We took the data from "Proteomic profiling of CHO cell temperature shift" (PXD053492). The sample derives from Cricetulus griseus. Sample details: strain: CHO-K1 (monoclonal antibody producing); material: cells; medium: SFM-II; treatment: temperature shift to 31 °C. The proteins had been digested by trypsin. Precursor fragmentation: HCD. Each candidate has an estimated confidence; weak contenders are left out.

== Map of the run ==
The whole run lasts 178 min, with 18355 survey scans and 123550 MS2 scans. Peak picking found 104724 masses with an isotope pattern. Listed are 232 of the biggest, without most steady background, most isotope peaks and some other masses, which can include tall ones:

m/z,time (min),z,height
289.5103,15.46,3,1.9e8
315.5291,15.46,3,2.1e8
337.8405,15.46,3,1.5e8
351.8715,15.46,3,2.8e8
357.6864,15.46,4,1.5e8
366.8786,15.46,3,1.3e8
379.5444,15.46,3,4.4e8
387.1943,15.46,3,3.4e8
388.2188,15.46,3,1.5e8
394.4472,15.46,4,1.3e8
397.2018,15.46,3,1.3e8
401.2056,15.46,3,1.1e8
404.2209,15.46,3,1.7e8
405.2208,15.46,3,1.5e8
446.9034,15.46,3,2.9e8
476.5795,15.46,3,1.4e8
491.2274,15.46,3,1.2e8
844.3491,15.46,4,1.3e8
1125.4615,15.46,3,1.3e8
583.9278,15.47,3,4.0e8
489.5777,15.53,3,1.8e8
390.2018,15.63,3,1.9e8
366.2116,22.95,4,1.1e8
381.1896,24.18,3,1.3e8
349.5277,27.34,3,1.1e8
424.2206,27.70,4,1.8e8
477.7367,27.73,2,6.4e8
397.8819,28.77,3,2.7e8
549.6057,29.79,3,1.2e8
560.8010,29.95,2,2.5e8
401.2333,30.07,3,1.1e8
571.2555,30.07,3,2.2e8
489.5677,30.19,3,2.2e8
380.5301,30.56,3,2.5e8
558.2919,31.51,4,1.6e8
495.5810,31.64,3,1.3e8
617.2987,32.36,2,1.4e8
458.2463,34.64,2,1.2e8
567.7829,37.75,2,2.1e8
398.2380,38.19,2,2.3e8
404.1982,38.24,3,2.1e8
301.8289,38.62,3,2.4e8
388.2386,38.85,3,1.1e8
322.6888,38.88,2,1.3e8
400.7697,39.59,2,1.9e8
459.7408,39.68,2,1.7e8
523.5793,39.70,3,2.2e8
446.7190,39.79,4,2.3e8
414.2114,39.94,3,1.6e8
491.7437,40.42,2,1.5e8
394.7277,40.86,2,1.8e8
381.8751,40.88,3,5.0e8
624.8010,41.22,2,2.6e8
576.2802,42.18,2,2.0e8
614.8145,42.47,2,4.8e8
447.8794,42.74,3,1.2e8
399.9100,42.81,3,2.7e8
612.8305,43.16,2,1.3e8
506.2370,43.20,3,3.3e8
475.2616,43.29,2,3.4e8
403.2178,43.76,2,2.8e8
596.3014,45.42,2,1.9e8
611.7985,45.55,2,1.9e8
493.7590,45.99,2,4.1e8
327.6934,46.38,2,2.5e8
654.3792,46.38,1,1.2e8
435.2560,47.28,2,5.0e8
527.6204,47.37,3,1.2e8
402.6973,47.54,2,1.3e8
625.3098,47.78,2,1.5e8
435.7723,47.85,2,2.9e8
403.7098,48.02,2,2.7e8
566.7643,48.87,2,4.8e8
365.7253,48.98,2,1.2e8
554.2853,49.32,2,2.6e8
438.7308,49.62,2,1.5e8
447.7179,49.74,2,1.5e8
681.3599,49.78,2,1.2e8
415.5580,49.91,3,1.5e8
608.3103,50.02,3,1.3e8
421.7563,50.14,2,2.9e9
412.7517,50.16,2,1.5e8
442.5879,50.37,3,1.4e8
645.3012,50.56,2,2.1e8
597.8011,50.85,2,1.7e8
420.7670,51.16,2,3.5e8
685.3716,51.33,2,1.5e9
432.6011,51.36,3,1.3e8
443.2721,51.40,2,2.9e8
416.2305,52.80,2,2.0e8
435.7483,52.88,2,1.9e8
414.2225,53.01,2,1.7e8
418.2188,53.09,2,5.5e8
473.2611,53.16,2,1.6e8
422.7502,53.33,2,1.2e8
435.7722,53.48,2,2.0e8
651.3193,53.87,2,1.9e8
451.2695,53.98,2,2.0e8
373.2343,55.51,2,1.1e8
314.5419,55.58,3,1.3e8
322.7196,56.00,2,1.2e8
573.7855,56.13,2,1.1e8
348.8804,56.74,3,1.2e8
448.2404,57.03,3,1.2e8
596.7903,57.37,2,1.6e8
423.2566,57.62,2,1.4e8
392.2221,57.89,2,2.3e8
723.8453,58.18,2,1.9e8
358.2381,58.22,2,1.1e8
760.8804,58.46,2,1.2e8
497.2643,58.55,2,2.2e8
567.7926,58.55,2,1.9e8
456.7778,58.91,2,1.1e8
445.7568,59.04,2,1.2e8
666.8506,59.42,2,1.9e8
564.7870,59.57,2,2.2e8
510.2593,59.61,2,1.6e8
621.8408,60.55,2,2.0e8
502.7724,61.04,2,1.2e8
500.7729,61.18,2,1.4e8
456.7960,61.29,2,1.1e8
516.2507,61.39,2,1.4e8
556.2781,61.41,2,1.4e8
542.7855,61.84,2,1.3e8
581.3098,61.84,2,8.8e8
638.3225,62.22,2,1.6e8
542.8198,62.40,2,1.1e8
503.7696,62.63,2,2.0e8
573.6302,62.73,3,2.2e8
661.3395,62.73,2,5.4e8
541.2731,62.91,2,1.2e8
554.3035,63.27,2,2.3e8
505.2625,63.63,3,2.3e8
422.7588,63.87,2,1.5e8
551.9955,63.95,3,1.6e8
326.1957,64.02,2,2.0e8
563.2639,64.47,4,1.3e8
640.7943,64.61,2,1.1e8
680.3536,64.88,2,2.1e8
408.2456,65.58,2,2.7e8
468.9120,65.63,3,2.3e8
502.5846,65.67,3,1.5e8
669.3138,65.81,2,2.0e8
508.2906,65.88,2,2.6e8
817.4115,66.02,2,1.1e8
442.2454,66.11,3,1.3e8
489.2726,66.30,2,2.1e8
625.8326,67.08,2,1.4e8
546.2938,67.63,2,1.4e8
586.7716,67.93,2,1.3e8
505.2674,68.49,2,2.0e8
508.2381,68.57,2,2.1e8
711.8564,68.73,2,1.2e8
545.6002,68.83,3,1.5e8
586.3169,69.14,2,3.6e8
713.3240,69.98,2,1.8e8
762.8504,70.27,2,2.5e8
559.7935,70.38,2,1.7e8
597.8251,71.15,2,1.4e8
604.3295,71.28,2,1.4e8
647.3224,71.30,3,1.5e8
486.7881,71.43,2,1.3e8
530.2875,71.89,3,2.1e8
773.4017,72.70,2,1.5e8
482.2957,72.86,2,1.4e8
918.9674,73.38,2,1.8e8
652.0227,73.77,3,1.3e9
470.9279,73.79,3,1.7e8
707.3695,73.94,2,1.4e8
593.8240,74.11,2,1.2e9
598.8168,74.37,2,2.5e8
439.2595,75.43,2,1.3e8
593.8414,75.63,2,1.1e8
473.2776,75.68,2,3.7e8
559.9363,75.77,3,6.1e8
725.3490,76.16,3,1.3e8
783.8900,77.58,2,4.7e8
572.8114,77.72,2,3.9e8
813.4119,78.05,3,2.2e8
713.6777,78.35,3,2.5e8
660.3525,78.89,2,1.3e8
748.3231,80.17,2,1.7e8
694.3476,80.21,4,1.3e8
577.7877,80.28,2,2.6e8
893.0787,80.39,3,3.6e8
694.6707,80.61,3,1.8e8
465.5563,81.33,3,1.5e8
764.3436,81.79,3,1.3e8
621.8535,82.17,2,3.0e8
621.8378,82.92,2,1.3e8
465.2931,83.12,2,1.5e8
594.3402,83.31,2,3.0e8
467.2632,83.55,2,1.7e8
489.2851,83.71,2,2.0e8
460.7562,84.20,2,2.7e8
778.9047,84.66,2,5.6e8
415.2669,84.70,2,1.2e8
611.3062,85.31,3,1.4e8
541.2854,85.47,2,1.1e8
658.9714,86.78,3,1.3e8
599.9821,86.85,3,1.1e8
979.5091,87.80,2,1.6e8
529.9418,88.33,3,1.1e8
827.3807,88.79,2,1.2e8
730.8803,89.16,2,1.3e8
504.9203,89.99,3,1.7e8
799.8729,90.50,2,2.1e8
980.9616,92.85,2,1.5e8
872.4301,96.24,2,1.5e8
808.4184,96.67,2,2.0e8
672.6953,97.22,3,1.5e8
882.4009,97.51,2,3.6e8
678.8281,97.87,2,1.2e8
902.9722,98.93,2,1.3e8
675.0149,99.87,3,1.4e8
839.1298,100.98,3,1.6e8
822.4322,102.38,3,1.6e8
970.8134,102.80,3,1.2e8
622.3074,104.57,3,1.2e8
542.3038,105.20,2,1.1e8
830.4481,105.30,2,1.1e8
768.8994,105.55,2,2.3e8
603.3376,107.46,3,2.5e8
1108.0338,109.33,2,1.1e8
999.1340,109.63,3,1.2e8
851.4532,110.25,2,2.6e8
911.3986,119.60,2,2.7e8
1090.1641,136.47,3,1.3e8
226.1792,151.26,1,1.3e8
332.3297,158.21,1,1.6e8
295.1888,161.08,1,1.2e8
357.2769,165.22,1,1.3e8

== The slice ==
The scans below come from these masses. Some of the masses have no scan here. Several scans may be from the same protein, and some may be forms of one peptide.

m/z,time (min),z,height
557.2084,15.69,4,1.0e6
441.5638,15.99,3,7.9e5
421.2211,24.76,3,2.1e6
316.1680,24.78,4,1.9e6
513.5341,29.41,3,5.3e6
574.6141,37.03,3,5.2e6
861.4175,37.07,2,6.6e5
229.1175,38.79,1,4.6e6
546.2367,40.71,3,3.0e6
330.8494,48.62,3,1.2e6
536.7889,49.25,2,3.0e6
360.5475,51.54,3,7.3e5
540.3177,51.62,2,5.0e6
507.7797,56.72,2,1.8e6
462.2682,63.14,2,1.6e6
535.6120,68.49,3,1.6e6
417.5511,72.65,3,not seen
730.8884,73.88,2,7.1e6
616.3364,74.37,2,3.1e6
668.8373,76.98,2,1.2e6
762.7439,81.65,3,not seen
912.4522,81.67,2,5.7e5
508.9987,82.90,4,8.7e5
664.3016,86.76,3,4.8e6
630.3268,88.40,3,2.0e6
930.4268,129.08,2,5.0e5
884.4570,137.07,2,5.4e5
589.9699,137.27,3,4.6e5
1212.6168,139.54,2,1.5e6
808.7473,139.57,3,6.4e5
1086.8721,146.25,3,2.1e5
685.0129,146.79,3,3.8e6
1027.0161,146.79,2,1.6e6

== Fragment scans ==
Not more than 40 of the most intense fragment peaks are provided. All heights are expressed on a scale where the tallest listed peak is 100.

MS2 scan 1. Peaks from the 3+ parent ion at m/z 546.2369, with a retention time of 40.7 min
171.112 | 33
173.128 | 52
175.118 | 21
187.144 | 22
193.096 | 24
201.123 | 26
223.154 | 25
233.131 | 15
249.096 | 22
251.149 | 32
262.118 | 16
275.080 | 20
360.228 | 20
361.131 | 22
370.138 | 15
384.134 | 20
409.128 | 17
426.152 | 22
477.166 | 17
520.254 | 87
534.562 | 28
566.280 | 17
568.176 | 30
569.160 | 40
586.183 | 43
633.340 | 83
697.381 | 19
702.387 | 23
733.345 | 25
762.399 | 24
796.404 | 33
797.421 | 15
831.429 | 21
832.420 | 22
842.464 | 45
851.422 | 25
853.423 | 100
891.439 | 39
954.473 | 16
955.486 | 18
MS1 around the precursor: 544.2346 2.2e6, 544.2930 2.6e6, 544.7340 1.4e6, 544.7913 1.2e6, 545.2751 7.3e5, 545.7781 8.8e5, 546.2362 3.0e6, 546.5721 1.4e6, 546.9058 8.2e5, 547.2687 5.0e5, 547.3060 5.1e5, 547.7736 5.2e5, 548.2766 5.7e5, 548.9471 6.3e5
Putative IDs:
  QHC[+57.0215]C[+57.0215]PTGYIC[+57.0215]NVK, firm, 99%
Protein: Progranulin (Grn, A0A8C2QF35)
Peaks accounted for: 853.423: y7, 520.254: y4, 633.340: y5, 586.183: b4, 569.160: b4-17, 796.404: y6, 568.176: b4-18, 426.152: b3, 249.096: b2-17, 275.080: C[+57.0215]N internal, 384.134: b6-17^2, 360.228: y3, 409.128: b3-17, 954.473: y8

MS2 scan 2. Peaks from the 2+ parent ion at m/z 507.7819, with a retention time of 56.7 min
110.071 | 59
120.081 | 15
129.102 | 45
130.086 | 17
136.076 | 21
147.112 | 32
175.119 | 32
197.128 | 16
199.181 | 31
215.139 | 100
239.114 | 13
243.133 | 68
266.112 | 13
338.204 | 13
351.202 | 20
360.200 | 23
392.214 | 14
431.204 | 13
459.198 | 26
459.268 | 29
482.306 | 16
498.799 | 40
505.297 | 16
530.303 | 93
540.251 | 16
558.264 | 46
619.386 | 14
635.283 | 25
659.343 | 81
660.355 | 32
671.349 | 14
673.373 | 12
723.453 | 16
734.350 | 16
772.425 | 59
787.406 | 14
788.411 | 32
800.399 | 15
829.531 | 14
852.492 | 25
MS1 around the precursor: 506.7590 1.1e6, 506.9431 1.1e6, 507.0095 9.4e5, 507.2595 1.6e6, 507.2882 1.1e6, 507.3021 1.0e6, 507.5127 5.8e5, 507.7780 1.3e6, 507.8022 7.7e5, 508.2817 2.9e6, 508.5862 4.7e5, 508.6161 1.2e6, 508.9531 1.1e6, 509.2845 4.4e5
Putative IDs:
  ELLEAVNAR, firm, 99%
Protein: Protein PML (I79_008968, G3HEI4)
Peaks accounted for: 215.139: a2, 530.303: y5, 659.343: y6, 243.133: b2, 772.425: y7, 175.119: y1, 459.268: y4, 360.200: y3, 338.204: b3-18
Probable co-eluting peptide: HTGYVIELQHVVK [z=3] - 147.112: y1, 239.114: b2, 459.198: b4, 482.306: y4, 558.264: b5, 671.349: b6, 723.453: y6, 852.492: y7

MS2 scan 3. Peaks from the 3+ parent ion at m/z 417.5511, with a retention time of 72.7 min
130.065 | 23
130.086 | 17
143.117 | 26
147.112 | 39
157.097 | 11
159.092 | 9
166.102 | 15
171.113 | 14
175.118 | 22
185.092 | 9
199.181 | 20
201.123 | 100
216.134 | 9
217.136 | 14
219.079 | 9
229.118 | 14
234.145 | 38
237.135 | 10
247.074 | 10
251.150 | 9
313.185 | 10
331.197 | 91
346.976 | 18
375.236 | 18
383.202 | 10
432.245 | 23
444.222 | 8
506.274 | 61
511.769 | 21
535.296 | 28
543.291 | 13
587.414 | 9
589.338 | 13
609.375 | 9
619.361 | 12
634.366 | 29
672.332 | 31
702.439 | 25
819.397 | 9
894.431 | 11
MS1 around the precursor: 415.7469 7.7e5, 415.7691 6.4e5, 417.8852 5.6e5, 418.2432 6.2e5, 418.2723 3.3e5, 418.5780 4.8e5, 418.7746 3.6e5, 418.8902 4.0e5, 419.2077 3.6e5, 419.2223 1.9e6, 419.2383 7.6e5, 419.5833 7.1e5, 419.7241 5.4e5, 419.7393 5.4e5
Putative IDs:
  DIKWEFTPSK, firm, 99%
Protein: V-type proton ATPase catalytic subunit A (Atp6v1a, G3H066)
Peaks accounted for: 201.123: a2, 331.197: y3, 147.112: y1, 234.145: y2, 672.332: b5, 432.245: y4, 511.769: y8^2, 130.086: y1-17, 166.102: y3^2, 229.118: b2, 543.291: b4, 157.097: y3-18^2, 894.431: y7, 313.185: y3-18, 185.092: PS internal, 159.092: Imm-W, 216.134: y2-18, 819.397: b6, 444.222: KWE internal
Probable co-eluting peptide: VHIGQVIMSIR [z=3] - 175.118: y1, 237.135: b2, 375.236: y3, 506.274: y4, 535.296: b5, 619.361: y5, 634.366: b6

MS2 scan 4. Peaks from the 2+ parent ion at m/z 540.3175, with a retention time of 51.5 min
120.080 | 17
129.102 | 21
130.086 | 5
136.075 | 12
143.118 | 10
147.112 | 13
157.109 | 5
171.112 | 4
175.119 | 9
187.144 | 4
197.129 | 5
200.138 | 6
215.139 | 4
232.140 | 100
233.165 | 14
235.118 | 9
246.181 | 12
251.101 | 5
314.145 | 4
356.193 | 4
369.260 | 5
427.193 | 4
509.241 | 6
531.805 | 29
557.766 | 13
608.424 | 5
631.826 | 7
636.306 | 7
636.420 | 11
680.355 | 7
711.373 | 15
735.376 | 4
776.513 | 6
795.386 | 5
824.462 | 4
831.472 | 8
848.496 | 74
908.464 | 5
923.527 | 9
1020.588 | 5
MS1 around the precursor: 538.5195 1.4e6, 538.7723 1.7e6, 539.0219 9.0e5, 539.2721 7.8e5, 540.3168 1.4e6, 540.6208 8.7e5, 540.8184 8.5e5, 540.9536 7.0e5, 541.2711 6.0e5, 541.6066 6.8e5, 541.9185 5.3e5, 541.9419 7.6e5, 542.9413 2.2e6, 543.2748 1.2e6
Putative IDs:
  RVIPGLPDGR, firm, 99%
Protein: Multifunctional protein CAD (I79_002575, G3GXT2)
Peaks accounted for: 232.140: y2, 848.496: b8, 531.805: precursor-17^2, 711.373: y7, 636.420: b6, 143.118: GL-28 internal, 175.119: y1, 923.527: y9, 831.472: b8-17, 608.424: a6, 157.109: y1-18, 369.260: b3, 824.462: y8, 171.112: GL internal, 427.193: y4-17, 356.193: y7^2

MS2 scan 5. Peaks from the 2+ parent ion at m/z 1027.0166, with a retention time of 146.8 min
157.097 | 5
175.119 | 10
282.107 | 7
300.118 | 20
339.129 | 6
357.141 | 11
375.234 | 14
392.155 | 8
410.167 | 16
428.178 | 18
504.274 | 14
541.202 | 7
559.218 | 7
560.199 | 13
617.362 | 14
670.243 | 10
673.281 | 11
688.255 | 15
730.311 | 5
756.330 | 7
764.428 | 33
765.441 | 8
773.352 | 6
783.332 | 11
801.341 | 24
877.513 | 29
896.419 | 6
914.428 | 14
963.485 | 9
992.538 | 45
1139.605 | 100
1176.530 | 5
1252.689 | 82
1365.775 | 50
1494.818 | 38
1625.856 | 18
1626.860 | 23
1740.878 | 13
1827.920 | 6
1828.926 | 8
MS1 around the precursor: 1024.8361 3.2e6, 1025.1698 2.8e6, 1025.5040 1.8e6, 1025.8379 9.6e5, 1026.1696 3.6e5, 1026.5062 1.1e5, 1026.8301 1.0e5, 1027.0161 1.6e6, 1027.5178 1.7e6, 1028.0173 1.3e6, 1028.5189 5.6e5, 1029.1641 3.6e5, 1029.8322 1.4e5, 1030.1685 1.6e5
Putative IDs:
  AGPSDMELLFDIFLETVR, firm, 99%
Protein: Multifunctional protein CAD (I79_002575, G3GXT2)
Peaks accounted for: 1139.605: y9, 1252.689: y10, 1365.775: y11, 992.538: y8, 1494.818: y12, 764.428: y6, 877.513: y7, 801.341: b8, 1626.860: y13+i, 300.118: PSD internal, 1625.856: y13, 428.178: b5, 410.167: b5-18, 688.255: b7, 375.234: y3, 617.362: y5, 504.274: y4, 914.428: b9, 560.199: PSDME internal, 1740.878: y14, 673.281: PSDMEL internal, 357.141: GPSD internal, 783.332: b8-18, 175.119: y1, 670.243: b7-18, 1828.926: y15+i, 282.107: PSD-18 internal, 541.202: b6-18, 559.218: b6, 773.352: a8, 1827.920: y15, 896.419: b9-18, 1176.530: b11

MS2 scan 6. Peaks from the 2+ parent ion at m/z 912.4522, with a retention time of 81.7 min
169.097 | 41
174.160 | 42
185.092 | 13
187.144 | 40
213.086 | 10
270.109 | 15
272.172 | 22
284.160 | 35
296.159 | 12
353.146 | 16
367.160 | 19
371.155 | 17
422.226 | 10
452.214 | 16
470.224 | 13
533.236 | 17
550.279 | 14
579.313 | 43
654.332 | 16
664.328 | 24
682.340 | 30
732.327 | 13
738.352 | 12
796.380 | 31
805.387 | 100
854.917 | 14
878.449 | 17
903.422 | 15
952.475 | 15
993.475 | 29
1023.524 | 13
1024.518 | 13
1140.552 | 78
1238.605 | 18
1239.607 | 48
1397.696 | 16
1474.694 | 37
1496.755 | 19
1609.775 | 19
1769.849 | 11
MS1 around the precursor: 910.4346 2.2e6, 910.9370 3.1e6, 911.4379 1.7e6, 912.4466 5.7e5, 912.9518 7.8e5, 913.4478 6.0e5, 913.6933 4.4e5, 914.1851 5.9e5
Putative IDs:
  TLPDGTVFDTNIQTSSK, firm, 99%
Protein: peptidylprolyl isomerase (Fkbp3, A0A8C2MYU6)
Peaks accounted for: 805.387: y15^2, 1140.552: y10, 1239.607: y11, 187.144: a2, 796.380: y15-18^2, 993.475: y9, 1609.775: y15, 371.155: PDGT internal, 878.449: y8, 1397.696: y13, 270.109: PDG internal, 550.279: y5, 185.092: PD-28 internal, 470.224: PDGTV internal, 213.086: PD internal, 422.226: y4

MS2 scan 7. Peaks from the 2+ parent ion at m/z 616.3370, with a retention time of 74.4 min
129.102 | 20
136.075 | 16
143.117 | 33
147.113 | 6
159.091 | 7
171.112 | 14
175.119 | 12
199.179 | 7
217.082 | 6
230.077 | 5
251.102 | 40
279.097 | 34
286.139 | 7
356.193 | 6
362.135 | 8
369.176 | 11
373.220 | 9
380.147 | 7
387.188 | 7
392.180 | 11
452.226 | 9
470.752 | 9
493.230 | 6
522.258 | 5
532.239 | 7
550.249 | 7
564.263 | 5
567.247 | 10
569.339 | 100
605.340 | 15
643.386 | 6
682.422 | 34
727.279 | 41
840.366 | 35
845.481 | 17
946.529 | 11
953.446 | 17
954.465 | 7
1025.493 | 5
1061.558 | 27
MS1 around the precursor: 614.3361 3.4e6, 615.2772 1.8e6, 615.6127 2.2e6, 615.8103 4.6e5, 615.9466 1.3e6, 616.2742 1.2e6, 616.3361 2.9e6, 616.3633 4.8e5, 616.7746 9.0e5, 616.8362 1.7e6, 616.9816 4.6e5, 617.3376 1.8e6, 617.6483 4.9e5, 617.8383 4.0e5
Putative IDs:
  AVDTYIPVPTR, firm, 99%
Protein: Elongation factor Tu (H671_3g10221, A0A061IAR7)
Peaks accounted for: 569.339: y5, 682.422: y6, 143.117: a2, 1061.558: y9, 845.481: y7, 136.075: Imm-Y, 171.112: b2, 175.119: y1, 946.529: y8, 369.176: b4-18, 373.220: y3, 362.135: DTY-18 internal, 387.188: b4, 532.239: b5-18, 380.147: DTY internal, 286.139: b3, 550.249: b5, 217.082: DT internal, 356.193: y3-17, 493.230: DTYI internal, 522.258: a5

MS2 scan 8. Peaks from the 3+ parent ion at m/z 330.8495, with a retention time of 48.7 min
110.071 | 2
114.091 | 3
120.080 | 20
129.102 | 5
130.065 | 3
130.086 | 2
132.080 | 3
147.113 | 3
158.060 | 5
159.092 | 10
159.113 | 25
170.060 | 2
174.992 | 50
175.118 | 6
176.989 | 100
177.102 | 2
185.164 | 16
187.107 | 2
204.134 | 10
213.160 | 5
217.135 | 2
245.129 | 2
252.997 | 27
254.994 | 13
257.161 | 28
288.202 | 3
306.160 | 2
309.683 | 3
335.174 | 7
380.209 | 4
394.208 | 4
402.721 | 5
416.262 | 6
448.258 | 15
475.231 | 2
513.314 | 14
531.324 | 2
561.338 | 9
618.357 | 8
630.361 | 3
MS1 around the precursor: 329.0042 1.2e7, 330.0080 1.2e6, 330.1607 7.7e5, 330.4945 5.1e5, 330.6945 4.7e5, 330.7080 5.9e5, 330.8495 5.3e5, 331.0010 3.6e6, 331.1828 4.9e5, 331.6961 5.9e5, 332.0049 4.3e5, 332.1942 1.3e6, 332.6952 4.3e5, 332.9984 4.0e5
Putative IDs:
  SVWSDLKR, good, 95%
Protein: Small ribosomal subunit protein uS5m (Mrps5, G3H025)
Peaks accounted for: 257.161: y4-18^2, 159.113: a2, 513.314: y4-18, 159.092: Imm-W, 618.357: y5, 175.118: y1, 402.721: y6^2, 394.208: y6-17^2, 309.683: y5^2, 531.324: y4, 187.107: b2

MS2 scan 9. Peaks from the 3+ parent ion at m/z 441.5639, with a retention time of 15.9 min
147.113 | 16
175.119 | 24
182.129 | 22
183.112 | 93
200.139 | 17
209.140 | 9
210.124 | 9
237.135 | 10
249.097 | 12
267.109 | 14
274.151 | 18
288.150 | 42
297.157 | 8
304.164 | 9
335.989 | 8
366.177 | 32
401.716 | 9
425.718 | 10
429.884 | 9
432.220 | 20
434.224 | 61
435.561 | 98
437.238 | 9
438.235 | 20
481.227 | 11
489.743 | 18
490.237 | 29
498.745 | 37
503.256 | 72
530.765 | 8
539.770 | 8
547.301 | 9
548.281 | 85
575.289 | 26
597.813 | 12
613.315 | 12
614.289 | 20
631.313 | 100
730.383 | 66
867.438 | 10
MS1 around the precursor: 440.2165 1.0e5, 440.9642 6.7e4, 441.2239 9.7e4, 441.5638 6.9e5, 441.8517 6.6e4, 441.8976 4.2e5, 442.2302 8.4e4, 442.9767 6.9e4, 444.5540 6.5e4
Putative IDs:
  QVVEHVQAQER, firm, 99%
Protein: Protein PML (I79_008968, G3HEI4)
Peaks accounted for: 631.313: y5, 435.561: precursor-18^3, 548.281: y9^2, 503.256: y4, 730.383: y6, 434.224: y7^2, 288.150: b5-18^2, 498.745: y8^2, 366.177: VEH internal, 490.237: y8-17^2, 575.289: b5-18, 175.119: y1, 614.289: y5-17, 438.235: b4-18, 432.220: y3, 489.743: y8-18^2, 200.139: a2, 267.109: EH internal, 249.097: EH-18 internal, 597.813: y10^2, 237.135: HV internal, 867.438: y7, 304.164: y2, 209.140: HV-28 internal, 210.124: b2-18, 401.716: b7-18^2, 539.770: y9-17^2, 297.157: b5^2

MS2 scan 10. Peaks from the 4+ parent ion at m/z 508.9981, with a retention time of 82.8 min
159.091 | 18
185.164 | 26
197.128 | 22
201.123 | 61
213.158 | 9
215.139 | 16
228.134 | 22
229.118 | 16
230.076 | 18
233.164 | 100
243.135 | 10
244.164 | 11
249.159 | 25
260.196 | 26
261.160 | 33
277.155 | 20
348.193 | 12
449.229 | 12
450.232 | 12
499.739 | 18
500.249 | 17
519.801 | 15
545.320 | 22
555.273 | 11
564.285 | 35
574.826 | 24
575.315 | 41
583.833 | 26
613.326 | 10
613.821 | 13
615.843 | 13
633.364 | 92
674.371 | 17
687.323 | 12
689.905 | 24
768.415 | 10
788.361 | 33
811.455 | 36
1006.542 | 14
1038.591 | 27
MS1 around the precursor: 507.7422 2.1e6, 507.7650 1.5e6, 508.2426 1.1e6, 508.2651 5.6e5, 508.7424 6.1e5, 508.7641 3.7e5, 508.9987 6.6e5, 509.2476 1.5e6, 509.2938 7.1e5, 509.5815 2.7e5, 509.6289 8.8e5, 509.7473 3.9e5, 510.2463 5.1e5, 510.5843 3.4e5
Putative IDs:
  LYASDQEVLDMHSFLHK, good, 90%
Protein: Protein PML (I79_008968, G3HEI4)
Peaks accounted for: 564.285: y9^2, 249.159: a2, 277.155: b2, 613.821: y10^2, 450.232: y7^2, 348.193: b3, 768.415: y6

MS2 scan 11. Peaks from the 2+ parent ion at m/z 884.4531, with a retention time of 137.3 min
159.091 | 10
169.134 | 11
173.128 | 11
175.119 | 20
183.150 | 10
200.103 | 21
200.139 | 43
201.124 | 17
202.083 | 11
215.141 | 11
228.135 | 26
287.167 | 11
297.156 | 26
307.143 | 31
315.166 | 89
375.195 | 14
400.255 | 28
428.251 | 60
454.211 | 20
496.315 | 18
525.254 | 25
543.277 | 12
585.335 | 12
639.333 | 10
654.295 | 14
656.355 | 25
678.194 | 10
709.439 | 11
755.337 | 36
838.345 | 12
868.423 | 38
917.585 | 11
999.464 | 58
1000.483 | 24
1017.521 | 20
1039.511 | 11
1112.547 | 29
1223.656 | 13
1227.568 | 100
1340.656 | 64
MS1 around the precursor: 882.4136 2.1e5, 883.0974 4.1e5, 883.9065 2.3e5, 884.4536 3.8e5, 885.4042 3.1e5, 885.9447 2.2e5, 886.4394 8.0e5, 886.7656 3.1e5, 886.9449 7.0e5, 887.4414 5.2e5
Putative IDs:
  ISNLIDIMITEAFC[+57.0215]K, firm, 99%
Protein: Deoxynucleoside triphosphate triphosphohydrolase SAMHD1 (A0A8C2M3H4)
Peaks accounted for: 1227.568: y10, 315.166: b3, 1340.656: y11, 428.251: b4, 999.464: y8, 200.139: NL-28 internal, 868.423: y7, 755.337: y6, 307.143: y2, 1112.547: y9, 400.255: a4, 228.135: NL internal, 297.156: b3-18, 656.355: b6, 525.254: y4, 454.211: y3, 201.124: b2, 654.295: y5, 202.083: SN internal, 215.141: IT internal, 173.128: a2, 287.167: a3, 639.333: b6-17

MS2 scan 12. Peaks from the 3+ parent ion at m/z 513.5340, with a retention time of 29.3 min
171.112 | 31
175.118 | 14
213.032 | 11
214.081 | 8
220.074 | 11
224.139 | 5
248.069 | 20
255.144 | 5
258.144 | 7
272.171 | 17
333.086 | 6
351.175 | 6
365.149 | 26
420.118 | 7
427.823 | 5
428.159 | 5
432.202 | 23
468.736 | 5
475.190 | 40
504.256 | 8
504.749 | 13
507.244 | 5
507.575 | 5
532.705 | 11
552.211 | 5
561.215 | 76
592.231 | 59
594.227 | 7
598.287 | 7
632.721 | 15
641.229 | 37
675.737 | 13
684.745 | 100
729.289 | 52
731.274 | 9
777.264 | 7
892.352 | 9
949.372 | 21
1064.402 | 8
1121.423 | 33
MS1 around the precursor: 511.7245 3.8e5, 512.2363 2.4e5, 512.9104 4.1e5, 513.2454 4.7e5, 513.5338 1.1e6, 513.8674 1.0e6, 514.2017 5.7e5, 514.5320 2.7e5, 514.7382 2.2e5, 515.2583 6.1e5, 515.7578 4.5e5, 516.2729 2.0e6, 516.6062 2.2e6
Putative IDs:
  GISC[+57.0215]GDGYHC[+57.0215]C[+57.0215]PR, firm, 99%
Protein: Progranulin (Grn, A0A8C2QF35)
Peaks accounted for: 684.745: y11^2, 561.215: y9^2, 592.231: y4, 729.289: y5, 641.229: y10^2, 1121.423: y9, 171.112: b2, 365.149: y5^2, 432.202: y3, 949.372: y7, 248.069: SC[+57.0215] internal, 272.171: y2, 632.721: y10-17^2, 175.118: y1, 675.737: y11-18^2, 532.705: y8^2, 220.074: SC[+57.0215]-28 internal, 892.352: y6, 1064.402: y8, 420.118: SC[+57.0215]GD internal, 258.144: b3, 333.086: C[+57.0215]GD internal, 428.159: y10^3+i, 427.823: y10^3, 255.144: y2-17, 552.211: y9-18^2

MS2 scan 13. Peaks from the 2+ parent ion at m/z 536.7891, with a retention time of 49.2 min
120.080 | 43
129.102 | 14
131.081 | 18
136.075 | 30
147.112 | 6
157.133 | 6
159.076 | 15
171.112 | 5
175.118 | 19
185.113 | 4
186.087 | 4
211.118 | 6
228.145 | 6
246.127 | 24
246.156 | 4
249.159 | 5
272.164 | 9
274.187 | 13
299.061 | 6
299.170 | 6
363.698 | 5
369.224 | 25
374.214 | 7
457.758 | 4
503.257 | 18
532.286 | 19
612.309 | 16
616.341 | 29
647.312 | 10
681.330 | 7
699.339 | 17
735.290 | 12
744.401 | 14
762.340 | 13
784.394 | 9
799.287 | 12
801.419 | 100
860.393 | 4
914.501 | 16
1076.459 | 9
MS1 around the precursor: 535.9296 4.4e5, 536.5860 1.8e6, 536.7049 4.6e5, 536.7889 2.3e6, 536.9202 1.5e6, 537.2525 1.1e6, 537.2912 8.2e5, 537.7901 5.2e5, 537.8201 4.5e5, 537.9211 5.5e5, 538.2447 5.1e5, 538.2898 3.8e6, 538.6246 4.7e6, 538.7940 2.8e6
Putative IDs:
  SAIGQLEQAR, firm, 99%
Protein: Protein PML (I79_008968, G3HEI4)
Peaks accounted for: 801.419: y7, 616.341: y5, 175.118: y1, 503.257: y4, 131.081: a2, 914.501: y8, 159.076: b2, 744.401: y6, 272.164: b3, 784.394: y7-17, 374.214: y3, 299.170: IGQ internal, 363.698: y6-18^2, 171.112: IG internal, 457.758: y8^2, 186.087: GQ internal, 246.156: y2
Probable co-eluting peptide: ARPATDSFDDYPPR [z=3] - 228.145: b2, 369.224: y3, 532.286: y4, 612.309: b6, 647.312: y5, 699.339: b7, 762.340: y6, 1076.459: b10

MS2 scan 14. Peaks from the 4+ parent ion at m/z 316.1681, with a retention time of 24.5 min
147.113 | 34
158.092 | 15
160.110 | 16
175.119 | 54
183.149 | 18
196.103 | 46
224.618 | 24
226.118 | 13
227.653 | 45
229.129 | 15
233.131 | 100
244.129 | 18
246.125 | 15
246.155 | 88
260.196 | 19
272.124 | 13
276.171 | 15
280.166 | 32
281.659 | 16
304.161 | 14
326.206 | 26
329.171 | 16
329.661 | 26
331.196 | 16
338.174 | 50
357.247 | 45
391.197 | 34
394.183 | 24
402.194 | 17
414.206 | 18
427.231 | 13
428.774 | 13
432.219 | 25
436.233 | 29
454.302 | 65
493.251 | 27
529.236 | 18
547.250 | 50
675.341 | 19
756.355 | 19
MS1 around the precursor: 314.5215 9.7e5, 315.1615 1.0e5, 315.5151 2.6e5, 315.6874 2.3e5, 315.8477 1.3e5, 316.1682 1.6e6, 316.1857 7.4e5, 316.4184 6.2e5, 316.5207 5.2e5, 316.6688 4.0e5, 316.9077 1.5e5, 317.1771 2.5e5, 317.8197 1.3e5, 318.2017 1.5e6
Putative IDs:
  FKDPVKDGEAR, firm, 99%
Protein: V-type proton ATPase catalytic subunit A (Atp6v1a, G3H066)
Peaks accounted for: 246.155: y2, 175.119: y1, 547.250: y5, 338.174: y6^2, 196.103: b3^2, 391.197: b3, 436.233: y8^2, 329.661: y6-17^2, 432.219: y4, 675.341: y6, 414.206: y4-18, 244.129: KD internal, 529.236: y5-18, 329.171: y6-18^2, 229.129: y2-17, 276.171: b2, 158.092: y1-17, 427.231: y8-18^2
Probable co-eluting peptide: AQHGVPPLK [z=3] - 147.113: y1, 260.196: y2, 357.247: y3, 394.183: b4, 454.302: y4, 493.251: b5

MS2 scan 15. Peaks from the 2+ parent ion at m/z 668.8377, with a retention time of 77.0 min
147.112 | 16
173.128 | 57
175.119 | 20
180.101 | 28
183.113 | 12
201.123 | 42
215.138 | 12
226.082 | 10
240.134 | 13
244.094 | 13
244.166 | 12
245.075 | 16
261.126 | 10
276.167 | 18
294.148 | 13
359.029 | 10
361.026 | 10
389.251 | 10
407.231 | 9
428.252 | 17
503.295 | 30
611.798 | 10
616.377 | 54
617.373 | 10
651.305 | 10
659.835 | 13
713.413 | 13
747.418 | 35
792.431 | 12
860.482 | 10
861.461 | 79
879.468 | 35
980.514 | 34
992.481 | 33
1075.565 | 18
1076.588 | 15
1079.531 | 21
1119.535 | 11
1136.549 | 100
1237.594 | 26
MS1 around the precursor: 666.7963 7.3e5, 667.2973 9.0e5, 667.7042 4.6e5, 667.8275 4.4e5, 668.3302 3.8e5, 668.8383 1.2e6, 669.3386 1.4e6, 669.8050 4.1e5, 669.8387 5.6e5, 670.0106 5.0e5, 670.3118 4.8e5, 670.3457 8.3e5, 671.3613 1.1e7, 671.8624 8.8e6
Putative IDs:
  VTGSMNMLNLTR, firm, 99%
Protein: Small ribosomal subunit protein uS5m (Mrps5, G3H025)
Peaks accounted for: 1136.549: y10, 861.461: y7, 173.128: a2, 616.377: y5, 201.123: b2, 747.418: y6, 503.295: y4, 1237.594: y11, 1079.531: y9, 175.119: y1, 276.167: y2, 659.835: precursor-18^2, 240.134: b3-18, 215.138: LT internal, 183.113: b2-18, 1119.535: y10-17, 389.251: y3

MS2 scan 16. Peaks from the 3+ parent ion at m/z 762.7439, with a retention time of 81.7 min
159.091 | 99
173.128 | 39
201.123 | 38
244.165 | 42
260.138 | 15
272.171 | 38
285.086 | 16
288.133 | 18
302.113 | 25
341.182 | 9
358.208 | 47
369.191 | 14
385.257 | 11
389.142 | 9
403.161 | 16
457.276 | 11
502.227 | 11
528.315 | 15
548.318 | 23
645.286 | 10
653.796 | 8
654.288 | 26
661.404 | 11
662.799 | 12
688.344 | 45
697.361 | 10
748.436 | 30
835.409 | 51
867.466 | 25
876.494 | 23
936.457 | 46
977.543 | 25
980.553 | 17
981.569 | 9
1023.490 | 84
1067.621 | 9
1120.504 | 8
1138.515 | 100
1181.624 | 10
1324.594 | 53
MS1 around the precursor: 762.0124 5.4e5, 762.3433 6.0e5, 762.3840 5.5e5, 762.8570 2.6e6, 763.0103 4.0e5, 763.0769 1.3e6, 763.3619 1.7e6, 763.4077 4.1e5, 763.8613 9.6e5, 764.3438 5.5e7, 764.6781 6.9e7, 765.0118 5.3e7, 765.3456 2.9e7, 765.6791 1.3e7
Putative IDs:
  GIQRPLSDISNQTQSIYIPR, firm, 99%
Protein: V-type proton ATPase catalytic subunit A (Atp6v1a, G3H066)
Peaks accounted for: 272.171: y2, 748.436: y6, 977.543: y8, 867.466: b8, 876.494: y7, 548.318: y4, 980.553: b9, 385.257: y3, 661.404: y5, 1181.624: b11, 697.361: b13-17^2

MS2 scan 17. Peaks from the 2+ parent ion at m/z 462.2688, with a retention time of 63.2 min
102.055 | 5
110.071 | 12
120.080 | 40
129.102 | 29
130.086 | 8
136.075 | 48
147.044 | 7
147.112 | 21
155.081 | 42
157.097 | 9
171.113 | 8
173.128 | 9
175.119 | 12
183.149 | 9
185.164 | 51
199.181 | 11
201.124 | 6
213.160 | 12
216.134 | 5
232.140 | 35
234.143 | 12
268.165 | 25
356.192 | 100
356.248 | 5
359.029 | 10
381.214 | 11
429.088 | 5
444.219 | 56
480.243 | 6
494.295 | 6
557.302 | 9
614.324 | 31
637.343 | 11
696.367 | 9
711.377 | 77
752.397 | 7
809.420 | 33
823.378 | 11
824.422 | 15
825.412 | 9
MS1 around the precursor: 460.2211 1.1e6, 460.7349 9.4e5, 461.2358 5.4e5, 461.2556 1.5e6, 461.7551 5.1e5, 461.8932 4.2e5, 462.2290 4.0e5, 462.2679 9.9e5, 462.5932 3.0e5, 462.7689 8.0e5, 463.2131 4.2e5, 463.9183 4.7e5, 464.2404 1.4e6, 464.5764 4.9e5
Compared with scan 4, this peptide measures about 156.10 Da lighter. Shared peaks include scan 4's y1, y2, y7 and y7^2. Shifted by that mass: that scan's b3 to 213.160 (b2 here).
Putative IDs:
  VIPGLPDGR, firm, 99%
Protein: Multifunctional protein CAD (I79_002575, G3GXT2)
Peaks accounted for: 356.192: y7^2, 711.377: y7, 444.219: y4, 185.164: a2, 155.081: PG internal, 232.140: y2, 614.324: y6, 268.165: IPG internal, 213.160: b2, 175.119: y1, 557.302: y5, 171.113: GL internal, 480.243: PGLPD internal

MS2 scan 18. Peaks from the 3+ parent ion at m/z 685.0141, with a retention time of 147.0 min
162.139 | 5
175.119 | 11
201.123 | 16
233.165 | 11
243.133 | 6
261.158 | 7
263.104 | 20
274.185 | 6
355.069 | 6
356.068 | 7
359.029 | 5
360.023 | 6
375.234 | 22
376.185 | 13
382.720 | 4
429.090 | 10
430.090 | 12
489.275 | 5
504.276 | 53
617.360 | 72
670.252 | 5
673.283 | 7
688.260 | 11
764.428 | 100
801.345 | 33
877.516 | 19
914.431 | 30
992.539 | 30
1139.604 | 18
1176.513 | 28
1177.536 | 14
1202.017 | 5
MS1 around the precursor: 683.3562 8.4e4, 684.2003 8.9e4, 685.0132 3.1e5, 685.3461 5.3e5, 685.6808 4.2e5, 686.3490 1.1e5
The same neutral mass as scan 5, in a different charge state and at about the same time. Recurring here: that scan's y1, y3, y4, y5, y6, y7, y8 and y9.
Putative IDs:
  AGPSDMELLFDIFLETVR, firm, 99%
Protein: Multifunctional protein CAD (I79_002575, G3GXT2)
Peaks accounted for: 764.428: y6, 617.360: y5, 504.276: y4, 801.345: b8, 992.539: y8, 914.431: b9, 1176.513: b11, 375.234: y3, 263.104: FD internal, 877.516: y7, 1139.604: y9, 201.123: TV internal, 376.185: LFD internal, 688.260: b7, 175.119: y1, 233.165: LF-28 internal, 261.158: LF internal, 673.283: PSDMEL internal, 274.185: y2, 243.133: EL internal, 670.252: b7-18, 382.720: y6^2

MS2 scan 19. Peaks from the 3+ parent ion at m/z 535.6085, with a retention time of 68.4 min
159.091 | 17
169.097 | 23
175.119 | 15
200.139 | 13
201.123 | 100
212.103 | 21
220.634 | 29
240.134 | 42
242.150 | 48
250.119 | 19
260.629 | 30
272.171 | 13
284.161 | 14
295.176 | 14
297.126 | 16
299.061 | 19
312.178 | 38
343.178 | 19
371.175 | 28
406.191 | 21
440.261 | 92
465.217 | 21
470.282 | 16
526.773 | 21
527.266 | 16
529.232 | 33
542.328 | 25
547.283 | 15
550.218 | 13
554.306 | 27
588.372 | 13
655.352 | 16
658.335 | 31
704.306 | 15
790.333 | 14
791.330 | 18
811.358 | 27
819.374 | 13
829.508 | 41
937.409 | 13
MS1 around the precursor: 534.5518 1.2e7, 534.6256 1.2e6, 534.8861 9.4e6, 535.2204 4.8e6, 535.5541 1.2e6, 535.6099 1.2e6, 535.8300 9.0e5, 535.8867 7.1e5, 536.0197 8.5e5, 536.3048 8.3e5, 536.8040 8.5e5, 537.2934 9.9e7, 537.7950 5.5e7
Putative IDs:
  IPHWDTSLTNPAPR, good, 90%
Protein: Progranulin (Grn, A0A8C2QF35)
Peaks accounted for: 440.261: y4, 220.634: y4^2, 554.306: y5, 159.091: Imm-W, 655.352: y6, 527.266: y10-18^2, 175.119: y1, 819.374: b7-18, 272.171: y2

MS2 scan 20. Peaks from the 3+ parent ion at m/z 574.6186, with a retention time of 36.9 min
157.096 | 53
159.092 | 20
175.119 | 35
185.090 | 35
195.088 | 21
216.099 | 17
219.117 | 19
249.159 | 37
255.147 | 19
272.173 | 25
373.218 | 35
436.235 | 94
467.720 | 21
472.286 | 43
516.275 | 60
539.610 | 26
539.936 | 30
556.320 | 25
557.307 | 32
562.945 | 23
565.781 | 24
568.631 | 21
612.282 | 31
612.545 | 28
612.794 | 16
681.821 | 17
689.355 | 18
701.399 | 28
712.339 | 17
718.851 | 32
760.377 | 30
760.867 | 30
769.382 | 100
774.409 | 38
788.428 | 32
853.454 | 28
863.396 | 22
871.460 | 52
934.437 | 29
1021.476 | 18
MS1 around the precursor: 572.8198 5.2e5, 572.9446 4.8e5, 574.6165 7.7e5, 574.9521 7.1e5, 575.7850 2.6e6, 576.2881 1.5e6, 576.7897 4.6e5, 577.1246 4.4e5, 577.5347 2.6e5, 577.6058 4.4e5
Putative IDs:
  SPTYREEASQTVTPR, firm, 99%
Protein: Protein PML (I79_008968, G3HEI4)
Peaks accounted for: 769.382: y13^2, 157.096: a2, 472.286: y4, 185.090: b2, 373.218: y3, 175.119: y1, 788.428: y7, 718.851: y12^2, 760.377: y13-18^2, 760.867: y13-17^2, 934.437: b8, 701.399: y6, 272.173: y2, 556.320: y5-17, 863.396: b7, 467.720: b8^2, 255.147: y2-17, 1021.476: b9, 216.099: SQ internal

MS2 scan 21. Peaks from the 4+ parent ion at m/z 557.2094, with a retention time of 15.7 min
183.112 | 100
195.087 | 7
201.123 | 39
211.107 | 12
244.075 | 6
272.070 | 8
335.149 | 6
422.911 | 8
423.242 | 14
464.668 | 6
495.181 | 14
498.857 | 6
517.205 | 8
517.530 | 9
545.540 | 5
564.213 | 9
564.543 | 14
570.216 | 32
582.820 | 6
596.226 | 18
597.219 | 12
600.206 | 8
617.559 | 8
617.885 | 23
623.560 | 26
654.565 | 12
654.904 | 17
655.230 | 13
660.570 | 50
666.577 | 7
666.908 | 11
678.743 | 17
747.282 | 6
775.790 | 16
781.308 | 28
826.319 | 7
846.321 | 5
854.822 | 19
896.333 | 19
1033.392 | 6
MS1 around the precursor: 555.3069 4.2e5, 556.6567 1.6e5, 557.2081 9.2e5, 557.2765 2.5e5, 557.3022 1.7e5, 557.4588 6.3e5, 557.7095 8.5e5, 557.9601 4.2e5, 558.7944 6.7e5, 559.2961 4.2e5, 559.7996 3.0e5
Putative IDs:
  EVEC[+57.0215]GTGHYC[+57.0215]HDGQTC[+57.0215]C[+57.0215]R, firm, 99%
Protein: Progranulin (Grn, A0A8C2QF35)
Peaks accounted for: 201.123: a2, 570.216: y14^3, 781.308: y6, 623.560: y15^3, 896.333: y7, 854.822: y14^2, 596.226: y4, 678.743: y10^2, 775.790: y12^2, 495.181: y3, 211.107: b2-18, 597.219: b10^2, 666.908: y16^3+i, 517.530: y12^3, 517.205: b9^2, 666.577: y16^3, 195.087: GH internal, 826.319: y13^2, 1033.392: b9, 747.282: y11^2, 335.149: y2

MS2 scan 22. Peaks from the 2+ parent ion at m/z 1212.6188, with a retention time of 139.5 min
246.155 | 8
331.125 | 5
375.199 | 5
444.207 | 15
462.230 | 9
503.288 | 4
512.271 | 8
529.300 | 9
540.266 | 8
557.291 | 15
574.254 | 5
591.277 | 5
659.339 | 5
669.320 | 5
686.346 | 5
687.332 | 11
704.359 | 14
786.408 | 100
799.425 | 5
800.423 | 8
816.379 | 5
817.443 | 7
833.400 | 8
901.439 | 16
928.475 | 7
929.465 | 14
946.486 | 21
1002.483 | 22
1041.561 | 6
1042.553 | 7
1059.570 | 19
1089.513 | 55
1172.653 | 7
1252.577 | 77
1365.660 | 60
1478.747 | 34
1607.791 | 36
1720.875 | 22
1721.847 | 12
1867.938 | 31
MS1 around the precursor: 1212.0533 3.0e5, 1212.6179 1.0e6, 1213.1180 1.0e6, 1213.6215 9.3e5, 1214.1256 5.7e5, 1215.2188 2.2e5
Putative IDs:
  LTDNIFLEILYSTDPNLSEAR, firm, 99%
Protein: Deoxynucleoside triphosphate triphosphohydrolase SAMHD1 (A0A8C2M3H4)
Peaks accounted for: 786.408: y7, 1252.577: y11, 1365.660: y12, 1089.513: y10, 1607.791: y14, 1478.747: y13, 1867.938: y16, 1720.875: y15, 1002.483: y9, 946.486: b8, 1059.570: b9, 901.439: y8, 444.207: b4, 557.291: b5, 704.359: b6, 929.465: b8-17, 687.332: b6-17, 462.230: y4, 529.300: a5, 540.266: b5-17, 800.423: b7-17, 246.155: y2, 1172.653: b10, 928.475: b8-18, 817.443: b7, 1041.561: b9-18, 686.346: b6-18, 331.125: TDN internal, 375.199: y3, 799.425: b7-18, 503.288: IFLE internal

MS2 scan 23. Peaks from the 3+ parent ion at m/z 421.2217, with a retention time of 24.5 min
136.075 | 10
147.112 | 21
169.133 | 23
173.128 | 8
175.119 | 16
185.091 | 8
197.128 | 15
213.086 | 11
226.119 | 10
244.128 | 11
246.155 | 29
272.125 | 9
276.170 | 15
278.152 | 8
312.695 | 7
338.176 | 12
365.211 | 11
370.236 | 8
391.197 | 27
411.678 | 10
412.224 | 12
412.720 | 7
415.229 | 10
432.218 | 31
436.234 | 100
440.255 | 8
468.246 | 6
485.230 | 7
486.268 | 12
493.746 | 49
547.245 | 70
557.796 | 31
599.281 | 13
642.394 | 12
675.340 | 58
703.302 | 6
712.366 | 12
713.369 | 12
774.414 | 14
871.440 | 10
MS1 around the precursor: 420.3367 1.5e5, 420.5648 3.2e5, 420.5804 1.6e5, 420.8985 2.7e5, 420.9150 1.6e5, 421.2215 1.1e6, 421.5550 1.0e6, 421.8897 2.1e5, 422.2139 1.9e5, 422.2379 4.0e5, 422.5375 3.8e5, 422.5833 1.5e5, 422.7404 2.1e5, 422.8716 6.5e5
The same neutral mass as scan 14, at another charge and at about the same time. Shared peaks include that scan's b3, y1, y2, y4, y5, y6, y6^2 and y8^2.
Putative IDs:
  FKDPVKDGEAR, firm, 99%
Protein: V-type proton ATPase catalytic subunit A (Atp6v1a, G3H066)
Peaks accounted for: 436.234: y8^2, 547.245: y5, 675.340: y6, 493.746: y9^2, 557.796: y10^2, 432.218: y4, 246.155: y2, 391.197: b3, 169.133: PV-28 internal, 175.119: y1, 197.128: PV internal, 276.170: b2, 774.414: y7, 338.176: y6^2, 213.086: DP internal, 244.128: KD internal, 185.091: DP-28 internal, 485.230: y9-17^2

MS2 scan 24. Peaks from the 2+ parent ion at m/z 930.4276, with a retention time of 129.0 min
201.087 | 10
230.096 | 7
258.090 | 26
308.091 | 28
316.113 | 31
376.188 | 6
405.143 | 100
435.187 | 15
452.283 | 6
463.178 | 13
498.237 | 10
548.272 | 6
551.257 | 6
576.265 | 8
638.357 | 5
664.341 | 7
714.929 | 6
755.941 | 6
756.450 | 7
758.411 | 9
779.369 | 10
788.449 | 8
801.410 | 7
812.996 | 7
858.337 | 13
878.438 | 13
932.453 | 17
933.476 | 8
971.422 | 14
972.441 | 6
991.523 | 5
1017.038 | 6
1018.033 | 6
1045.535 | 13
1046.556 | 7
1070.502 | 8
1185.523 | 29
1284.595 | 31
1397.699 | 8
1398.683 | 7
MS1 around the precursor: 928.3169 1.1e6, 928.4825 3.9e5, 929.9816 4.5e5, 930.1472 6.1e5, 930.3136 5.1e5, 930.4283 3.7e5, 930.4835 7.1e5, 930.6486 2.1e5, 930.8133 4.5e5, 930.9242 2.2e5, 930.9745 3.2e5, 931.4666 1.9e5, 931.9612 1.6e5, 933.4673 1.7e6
Putative IDs:
  AEDFIVDVINMDYGMK, firm, 99%
Protein: Deoxynucleoside triphosphate triphosphohydrolase SAMHD1 (A0A8C2M3H4)
Peaks accounted for: 1284.595: y11, 316.113: b3, 1185.523: y10, 435.187: a4, 971.422: y8, 858.337: y7, 463.178: b4, 201.087: b2, 498.237: y4, 576.265: b5, 1070.502: y9, 548.272: a5, 376.188: DFI internal

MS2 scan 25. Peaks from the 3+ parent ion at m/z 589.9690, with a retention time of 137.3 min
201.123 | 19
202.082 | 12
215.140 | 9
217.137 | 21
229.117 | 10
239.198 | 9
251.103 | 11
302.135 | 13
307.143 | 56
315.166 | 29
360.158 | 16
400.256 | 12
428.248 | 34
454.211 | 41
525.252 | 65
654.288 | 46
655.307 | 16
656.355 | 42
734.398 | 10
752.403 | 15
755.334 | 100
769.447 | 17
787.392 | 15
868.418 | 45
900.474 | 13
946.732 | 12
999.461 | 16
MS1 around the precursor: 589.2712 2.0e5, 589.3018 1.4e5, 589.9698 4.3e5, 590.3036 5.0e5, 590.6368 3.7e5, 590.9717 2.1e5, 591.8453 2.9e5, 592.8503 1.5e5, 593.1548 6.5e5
The same neutral mass as scan 11, at another charge and at about the same time. Recurring here: that scan's b6, y2, y3, y4, y5, y6, y7 and y8.
Putative IDs:
  ISNLIDIMITEAFC[+57.0215]K, firm, 99%
Protein: Deoxynucleoside triphosphate triphosphohydrolase SAMHD1 (A0A8C2M3H4)
Peaks accounted for: 755.334: y6, 525.252: y4, 307.143: y2, 654.288: y5, 868.418: y7, 656.355: b6, 454.211: y3, 428.248: b4, 315.166: b3, 201.123: b2, 769.447: b7, 999.461: y8, 360.158: DIM internal, 900.474: b8, 302.135: TEA internal, 202.082: SN internal, 400.256: a4, 229.117: ID internal, 215.140: IT internal

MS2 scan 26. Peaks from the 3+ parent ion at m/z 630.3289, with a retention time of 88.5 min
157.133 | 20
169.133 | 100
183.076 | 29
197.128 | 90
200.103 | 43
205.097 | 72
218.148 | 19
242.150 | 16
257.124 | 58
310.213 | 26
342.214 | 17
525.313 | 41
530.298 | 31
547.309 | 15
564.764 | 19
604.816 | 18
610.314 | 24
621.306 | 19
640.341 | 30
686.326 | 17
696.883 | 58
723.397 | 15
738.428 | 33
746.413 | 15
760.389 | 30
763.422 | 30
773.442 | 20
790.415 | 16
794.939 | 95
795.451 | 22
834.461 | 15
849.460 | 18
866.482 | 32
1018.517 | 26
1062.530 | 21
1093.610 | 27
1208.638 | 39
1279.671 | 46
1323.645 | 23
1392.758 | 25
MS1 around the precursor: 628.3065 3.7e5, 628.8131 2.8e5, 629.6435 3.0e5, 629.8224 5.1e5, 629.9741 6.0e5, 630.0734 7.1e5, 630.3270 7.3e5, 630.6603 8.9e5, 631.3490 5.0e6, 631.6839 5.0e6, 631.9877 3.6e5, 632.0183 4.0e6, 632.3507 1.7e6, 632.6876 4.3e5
Putative IDs:
  AQGLPVTC[+57.0215]EVAPHHLFL, good, 90%
Protein: Multifunctional protein CAD (I79_002575, G3GXT2)
Peaks accounted for: 257.124: b3, 200.103: b2, 760.389: y13^2, 763.422: y6, 183.076: b2-17, 1323.645: y11, 834.461: y7

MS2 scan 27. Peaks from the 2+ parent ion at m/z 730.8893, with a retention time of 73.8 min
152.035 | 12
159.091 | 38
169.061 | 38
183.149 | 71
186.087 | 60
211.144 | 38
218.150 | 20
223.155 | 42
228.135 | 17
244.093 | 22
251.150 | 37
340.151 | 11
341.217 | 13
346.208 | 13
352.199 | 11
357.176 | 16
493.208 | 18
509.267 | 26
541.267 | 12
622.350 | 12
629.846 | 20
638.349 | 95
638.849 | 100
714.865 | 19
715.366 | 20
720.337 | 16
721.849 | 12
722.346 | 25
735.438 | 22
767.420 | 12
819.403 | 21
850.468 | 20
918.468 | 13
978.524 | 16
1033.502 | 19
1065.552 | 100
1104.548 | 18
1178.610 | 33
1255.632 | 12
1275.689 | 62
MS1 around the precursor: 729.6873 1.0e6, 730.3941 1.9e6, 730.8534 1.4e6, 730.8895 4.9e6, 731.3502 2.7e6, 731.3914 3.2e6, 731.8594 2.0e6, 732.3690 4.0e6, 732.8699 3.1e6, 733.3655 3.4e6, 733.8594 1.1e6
Putative IDs:
  GQPLSQDLLYQAK, firm, 99%
Protein: Multifunctional protein CAD (I79_002575, G3GXT2)
Peaks accounted for: 1065.552: y9, 638.849: y11^2+i, 638.349: y11^2, 183.149: PL-28 internal, 1275.689: y11, 186.087: b2, 169.061: b2-17, 211.144: PL internal, 509.267: y4, 735.438: y6, 850.468: y7, 218.150: y2, 978.524: y8, 346.208: y3, 622.350: y5
Probable co-eluting peptide: QDLADVVQVC[+57.0215]EGK [z=2] - 244.093: b2, 357.176: b3, 493.208: y4, 720.337: y6, 819.403: y7, 918.468: y8, 1033.502: y9

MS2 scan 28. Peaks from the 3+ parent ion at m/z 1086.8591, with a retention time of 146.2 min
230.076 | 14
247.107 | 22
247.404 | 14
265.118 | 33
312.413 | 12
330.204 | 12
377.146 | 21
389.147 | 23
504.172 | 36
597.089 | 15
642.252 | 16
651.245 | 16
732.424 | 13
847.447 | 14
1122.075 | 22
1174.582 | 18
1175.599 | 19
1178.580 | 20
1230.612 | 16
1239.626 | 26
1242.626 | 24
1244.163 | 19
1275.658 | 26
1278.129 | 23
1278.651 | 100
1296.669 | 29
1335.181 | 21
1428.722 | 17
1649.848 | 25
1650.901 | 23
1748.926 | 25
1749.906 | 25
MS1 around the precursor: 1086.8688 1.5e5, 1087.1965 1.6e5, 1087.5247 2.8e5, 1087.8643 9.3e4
Putative IDs:
  EYNDFLEEVEEIVFNLTNNVDLENTKK, tentative, 60%
  something unlisted, tentative, 40%
Protein: CDK-activating kinase assembly factor MAT1 (Mnat1, A0A8C2M2X6), if the peptide is right
Peaks accounted for: 504.172: b4-18, 265.118: a2, 1275.658: y11, 1748.926: y15, 1649.848: y14, 389.147: b3-18, 377.146: NDF internal, 1174.582: y20^2, 651.245: b5-18, 1230.612: y21-17^2, 847.447: y7, 732.424: y6

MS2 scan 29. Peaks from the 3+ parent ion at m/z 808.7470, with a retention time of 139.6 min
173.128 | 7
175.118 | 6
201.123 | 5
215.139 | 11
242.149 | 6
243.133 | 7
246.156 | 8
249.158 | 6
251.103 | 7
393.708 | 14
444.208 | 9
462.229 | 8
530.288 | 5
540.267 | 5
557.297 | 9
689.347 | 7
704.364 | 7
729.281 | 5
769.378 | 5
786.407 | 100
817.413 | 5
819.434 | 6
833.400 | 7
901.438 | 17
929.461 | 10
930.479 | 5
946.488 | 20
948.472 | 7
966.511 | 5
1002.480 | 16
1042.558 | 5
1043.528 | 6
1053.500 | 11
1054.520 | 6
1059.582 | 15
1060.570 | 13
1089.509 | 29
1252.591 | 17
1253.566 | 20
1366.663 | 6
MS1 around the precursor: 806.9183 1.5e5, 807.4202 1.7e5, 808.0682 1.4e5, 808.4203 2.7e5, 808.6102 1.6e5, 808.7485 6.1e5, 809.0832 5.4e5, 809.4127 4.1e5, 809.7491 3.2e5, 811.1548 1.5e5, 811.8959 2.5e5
The same neutral mass as scan 22, at another charge and at about the same time. Recurring here: that scan's b9, y2, y4, y7, y8, y9, y10 and y11.
Putative IDs:
  LTDNIFLEILYSTDPNLSEAR, firm, 99%
Protein: Deoxynucleoside triphosphate triphosphohydrolase SAMHD1 (A0A8C2M3H4)
Peaks accounted for: 786.407: y7, 1089.509: y10, 946.488: b8, 901.438: y8, 1252.591: y11, 1002.480: y9, 1059.582: b9, 393.708: y7^2, 215.139: b2, 929.461: b8-17, 557.297: b5, 444.208: b4, 246.156: y2, 462.229: y4, 689.347: y6, 704.364: b6, 243.133: LE internal, 251.103: YS internal, 173.128: LS-28 internal, 175.118: y1, 540.267: b5-17, 1042.558: b9-17, 201.123: LS internal, 769.378: y7-17

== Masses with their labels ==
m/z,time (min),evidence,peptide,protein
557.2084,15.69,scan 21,EVEC[+57.0215]GTGHYC[+57.0215]HDGQTC[+57.0215]C[+57.0215]R,Grn
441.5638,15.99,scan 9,QVVEHVQAQER,Protein PML (G3HEI4)
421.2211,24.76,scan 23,FKDPVKDGEAR,Atp6v1a
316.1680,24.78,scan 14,FKDPVKDGEAR,Atp6v1a
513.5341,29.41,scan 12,GISC[+57.0215]GDGYHC[+57.0215]C[+57.0215]PR,Grn
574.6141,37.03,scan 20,SPTYREEASQTVTPR,Protein PML (G3HEI4)
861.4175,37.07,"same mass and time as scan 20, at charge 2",SPTYREEASQTVTPR,Protein PML (G3HEI4)
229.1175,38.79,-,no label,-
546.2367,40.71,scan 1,QHC[+57.0215]C[+57.0215]PTGYIC[+57.0215]NVK,Grn
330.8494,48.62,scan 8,SVWSDLKR,Mrps5
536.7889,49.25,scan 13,SAIGQLEQAR,Protein PML (G3HEI4)
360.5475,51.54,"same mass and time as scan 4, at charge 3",RVIPGLPDGR,Multifunctional protein CAD (G3GXT2)
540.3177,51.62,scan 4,RVIPGLPDGR,Multifunctional protein CAD (G3GXT2)
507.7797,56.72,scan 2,ELLEAVNAR,Protein PML (G3HEI4)
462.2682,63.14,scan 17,VIPGLPDGR,Multifunctional protein CAD (G3GXT2)
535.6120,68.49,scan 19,IPHWDTSLTNPAPR,Grn
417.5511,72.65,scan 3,DIKWEFTPSK,Atp6v1a
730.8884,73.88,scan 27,GQPLSQDLLYQAK,Multifunctional protein CAD (G3GXT2)
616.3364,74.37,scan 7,AVDTYIPVPTR,Elongation factor Tu (A0A061IAR7)
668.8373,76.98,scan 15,VTGSMNMLNLTR,Mrps5
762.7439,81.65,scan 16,GIQRPLSDISNQTQSIYIPR,Atp6v1a
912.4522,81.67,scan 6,TLPDGTVFDTNIQTSSK,Fkbp3
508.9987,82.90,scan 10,LYASDQEVLDMHSFLHK,Protein PML (G3HEI4)
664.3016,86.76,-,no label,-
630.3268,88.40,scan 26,AQGLPVTC[+57.0215]EVAPHHLFL,Multifunctional protein CAD (G3GXT2)
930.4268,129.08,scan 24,AEDFIVDVINMDYGMK,Deoxynucleoside triphosphate triphosphohydrolase SAMHD1 (A0A8C2M3H4)
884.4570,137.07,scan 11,ISNLIDIMITEAFC[+57.0215]K,Deoxynucleoside triphosphate triphosphohydrolase SAMHD1 (A0A8C2M3H4)
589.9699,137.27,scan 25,ISNLIDIMITEAFC[+57.0215]K,Deoxynucleoside triphosphate triphosphohydrolase SAMHD1 (A0A8C2M3H4)
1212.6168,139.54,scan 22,LTDNIFLEILYSTDPNLSEAR,Deoxynucleoside triphosphate triphosphohydrolase SAMHD1 (A0A8C2M3H4)
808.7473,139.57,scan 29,LTDNIFLEILYSTDPNLSEAR,Deoxynucleoside triphosphate triphosphohydrolase SAMHD1 (A0A8C2M3H4)
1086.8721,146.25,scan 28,EYNDFLEEVEEIVFNLTNNVDLENTKK (uncertain),"Mnat1, if the peptide is right"
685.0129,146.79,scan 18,AGPSDMELLFDIFLETVR,Multifunctional protein CAD (G3GXT2)
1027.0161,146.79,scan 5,AGPSDMELLFDIFLETVR,Multifunctional protein CAD (G3GXT2)

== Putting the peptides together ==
- Scans 1, 12, 19 and 21: 4 peptides of Progranulin (Grn, A0A8C2QF35). These scans cover residues 102-114, 493-505, 530-547 and 589-602 of its 605 residues.
- Scans 2, 9, 10, 13 and 20: 5 peptides of Protein PML (I79_008968, G3HEI4). These scans cover residues 214-223, 236-255, 289-305 and 410-424 of its 540 residues.
- Scans 3, 14, 16 and 23: 3 peptides of V-type proton ATPase catalytic subunit A (Atp6v1a, G3H066). These scans cover residues 101-120, 130-139 and 586-596 of its 617 residues.
- Scans 4, 5, 17, 18, 26 and 27: 5 peptides of Multifunctional protein CAD (I79_002575, G3GXT2). These scans cover residues 341-358, 855-867, 1629-1645 and 1839-1848 of its 2225 residues.
- Scans 8 and 15: 2 peptides of Small ribosomal subunit protein uS5m (Mrps5, G3H025). These scans cover residues 337-348 and 421-428 of its 431 residues.
- Scans 11, 22, 24, 25 and 29: 3 peptides of Deoxynucleoside triphosphate triphosphohydrolase SAMHD1 (A0A8C2M3H4). These scans cover residues 419-433, 463-483 and 536-551 of its 657 residues.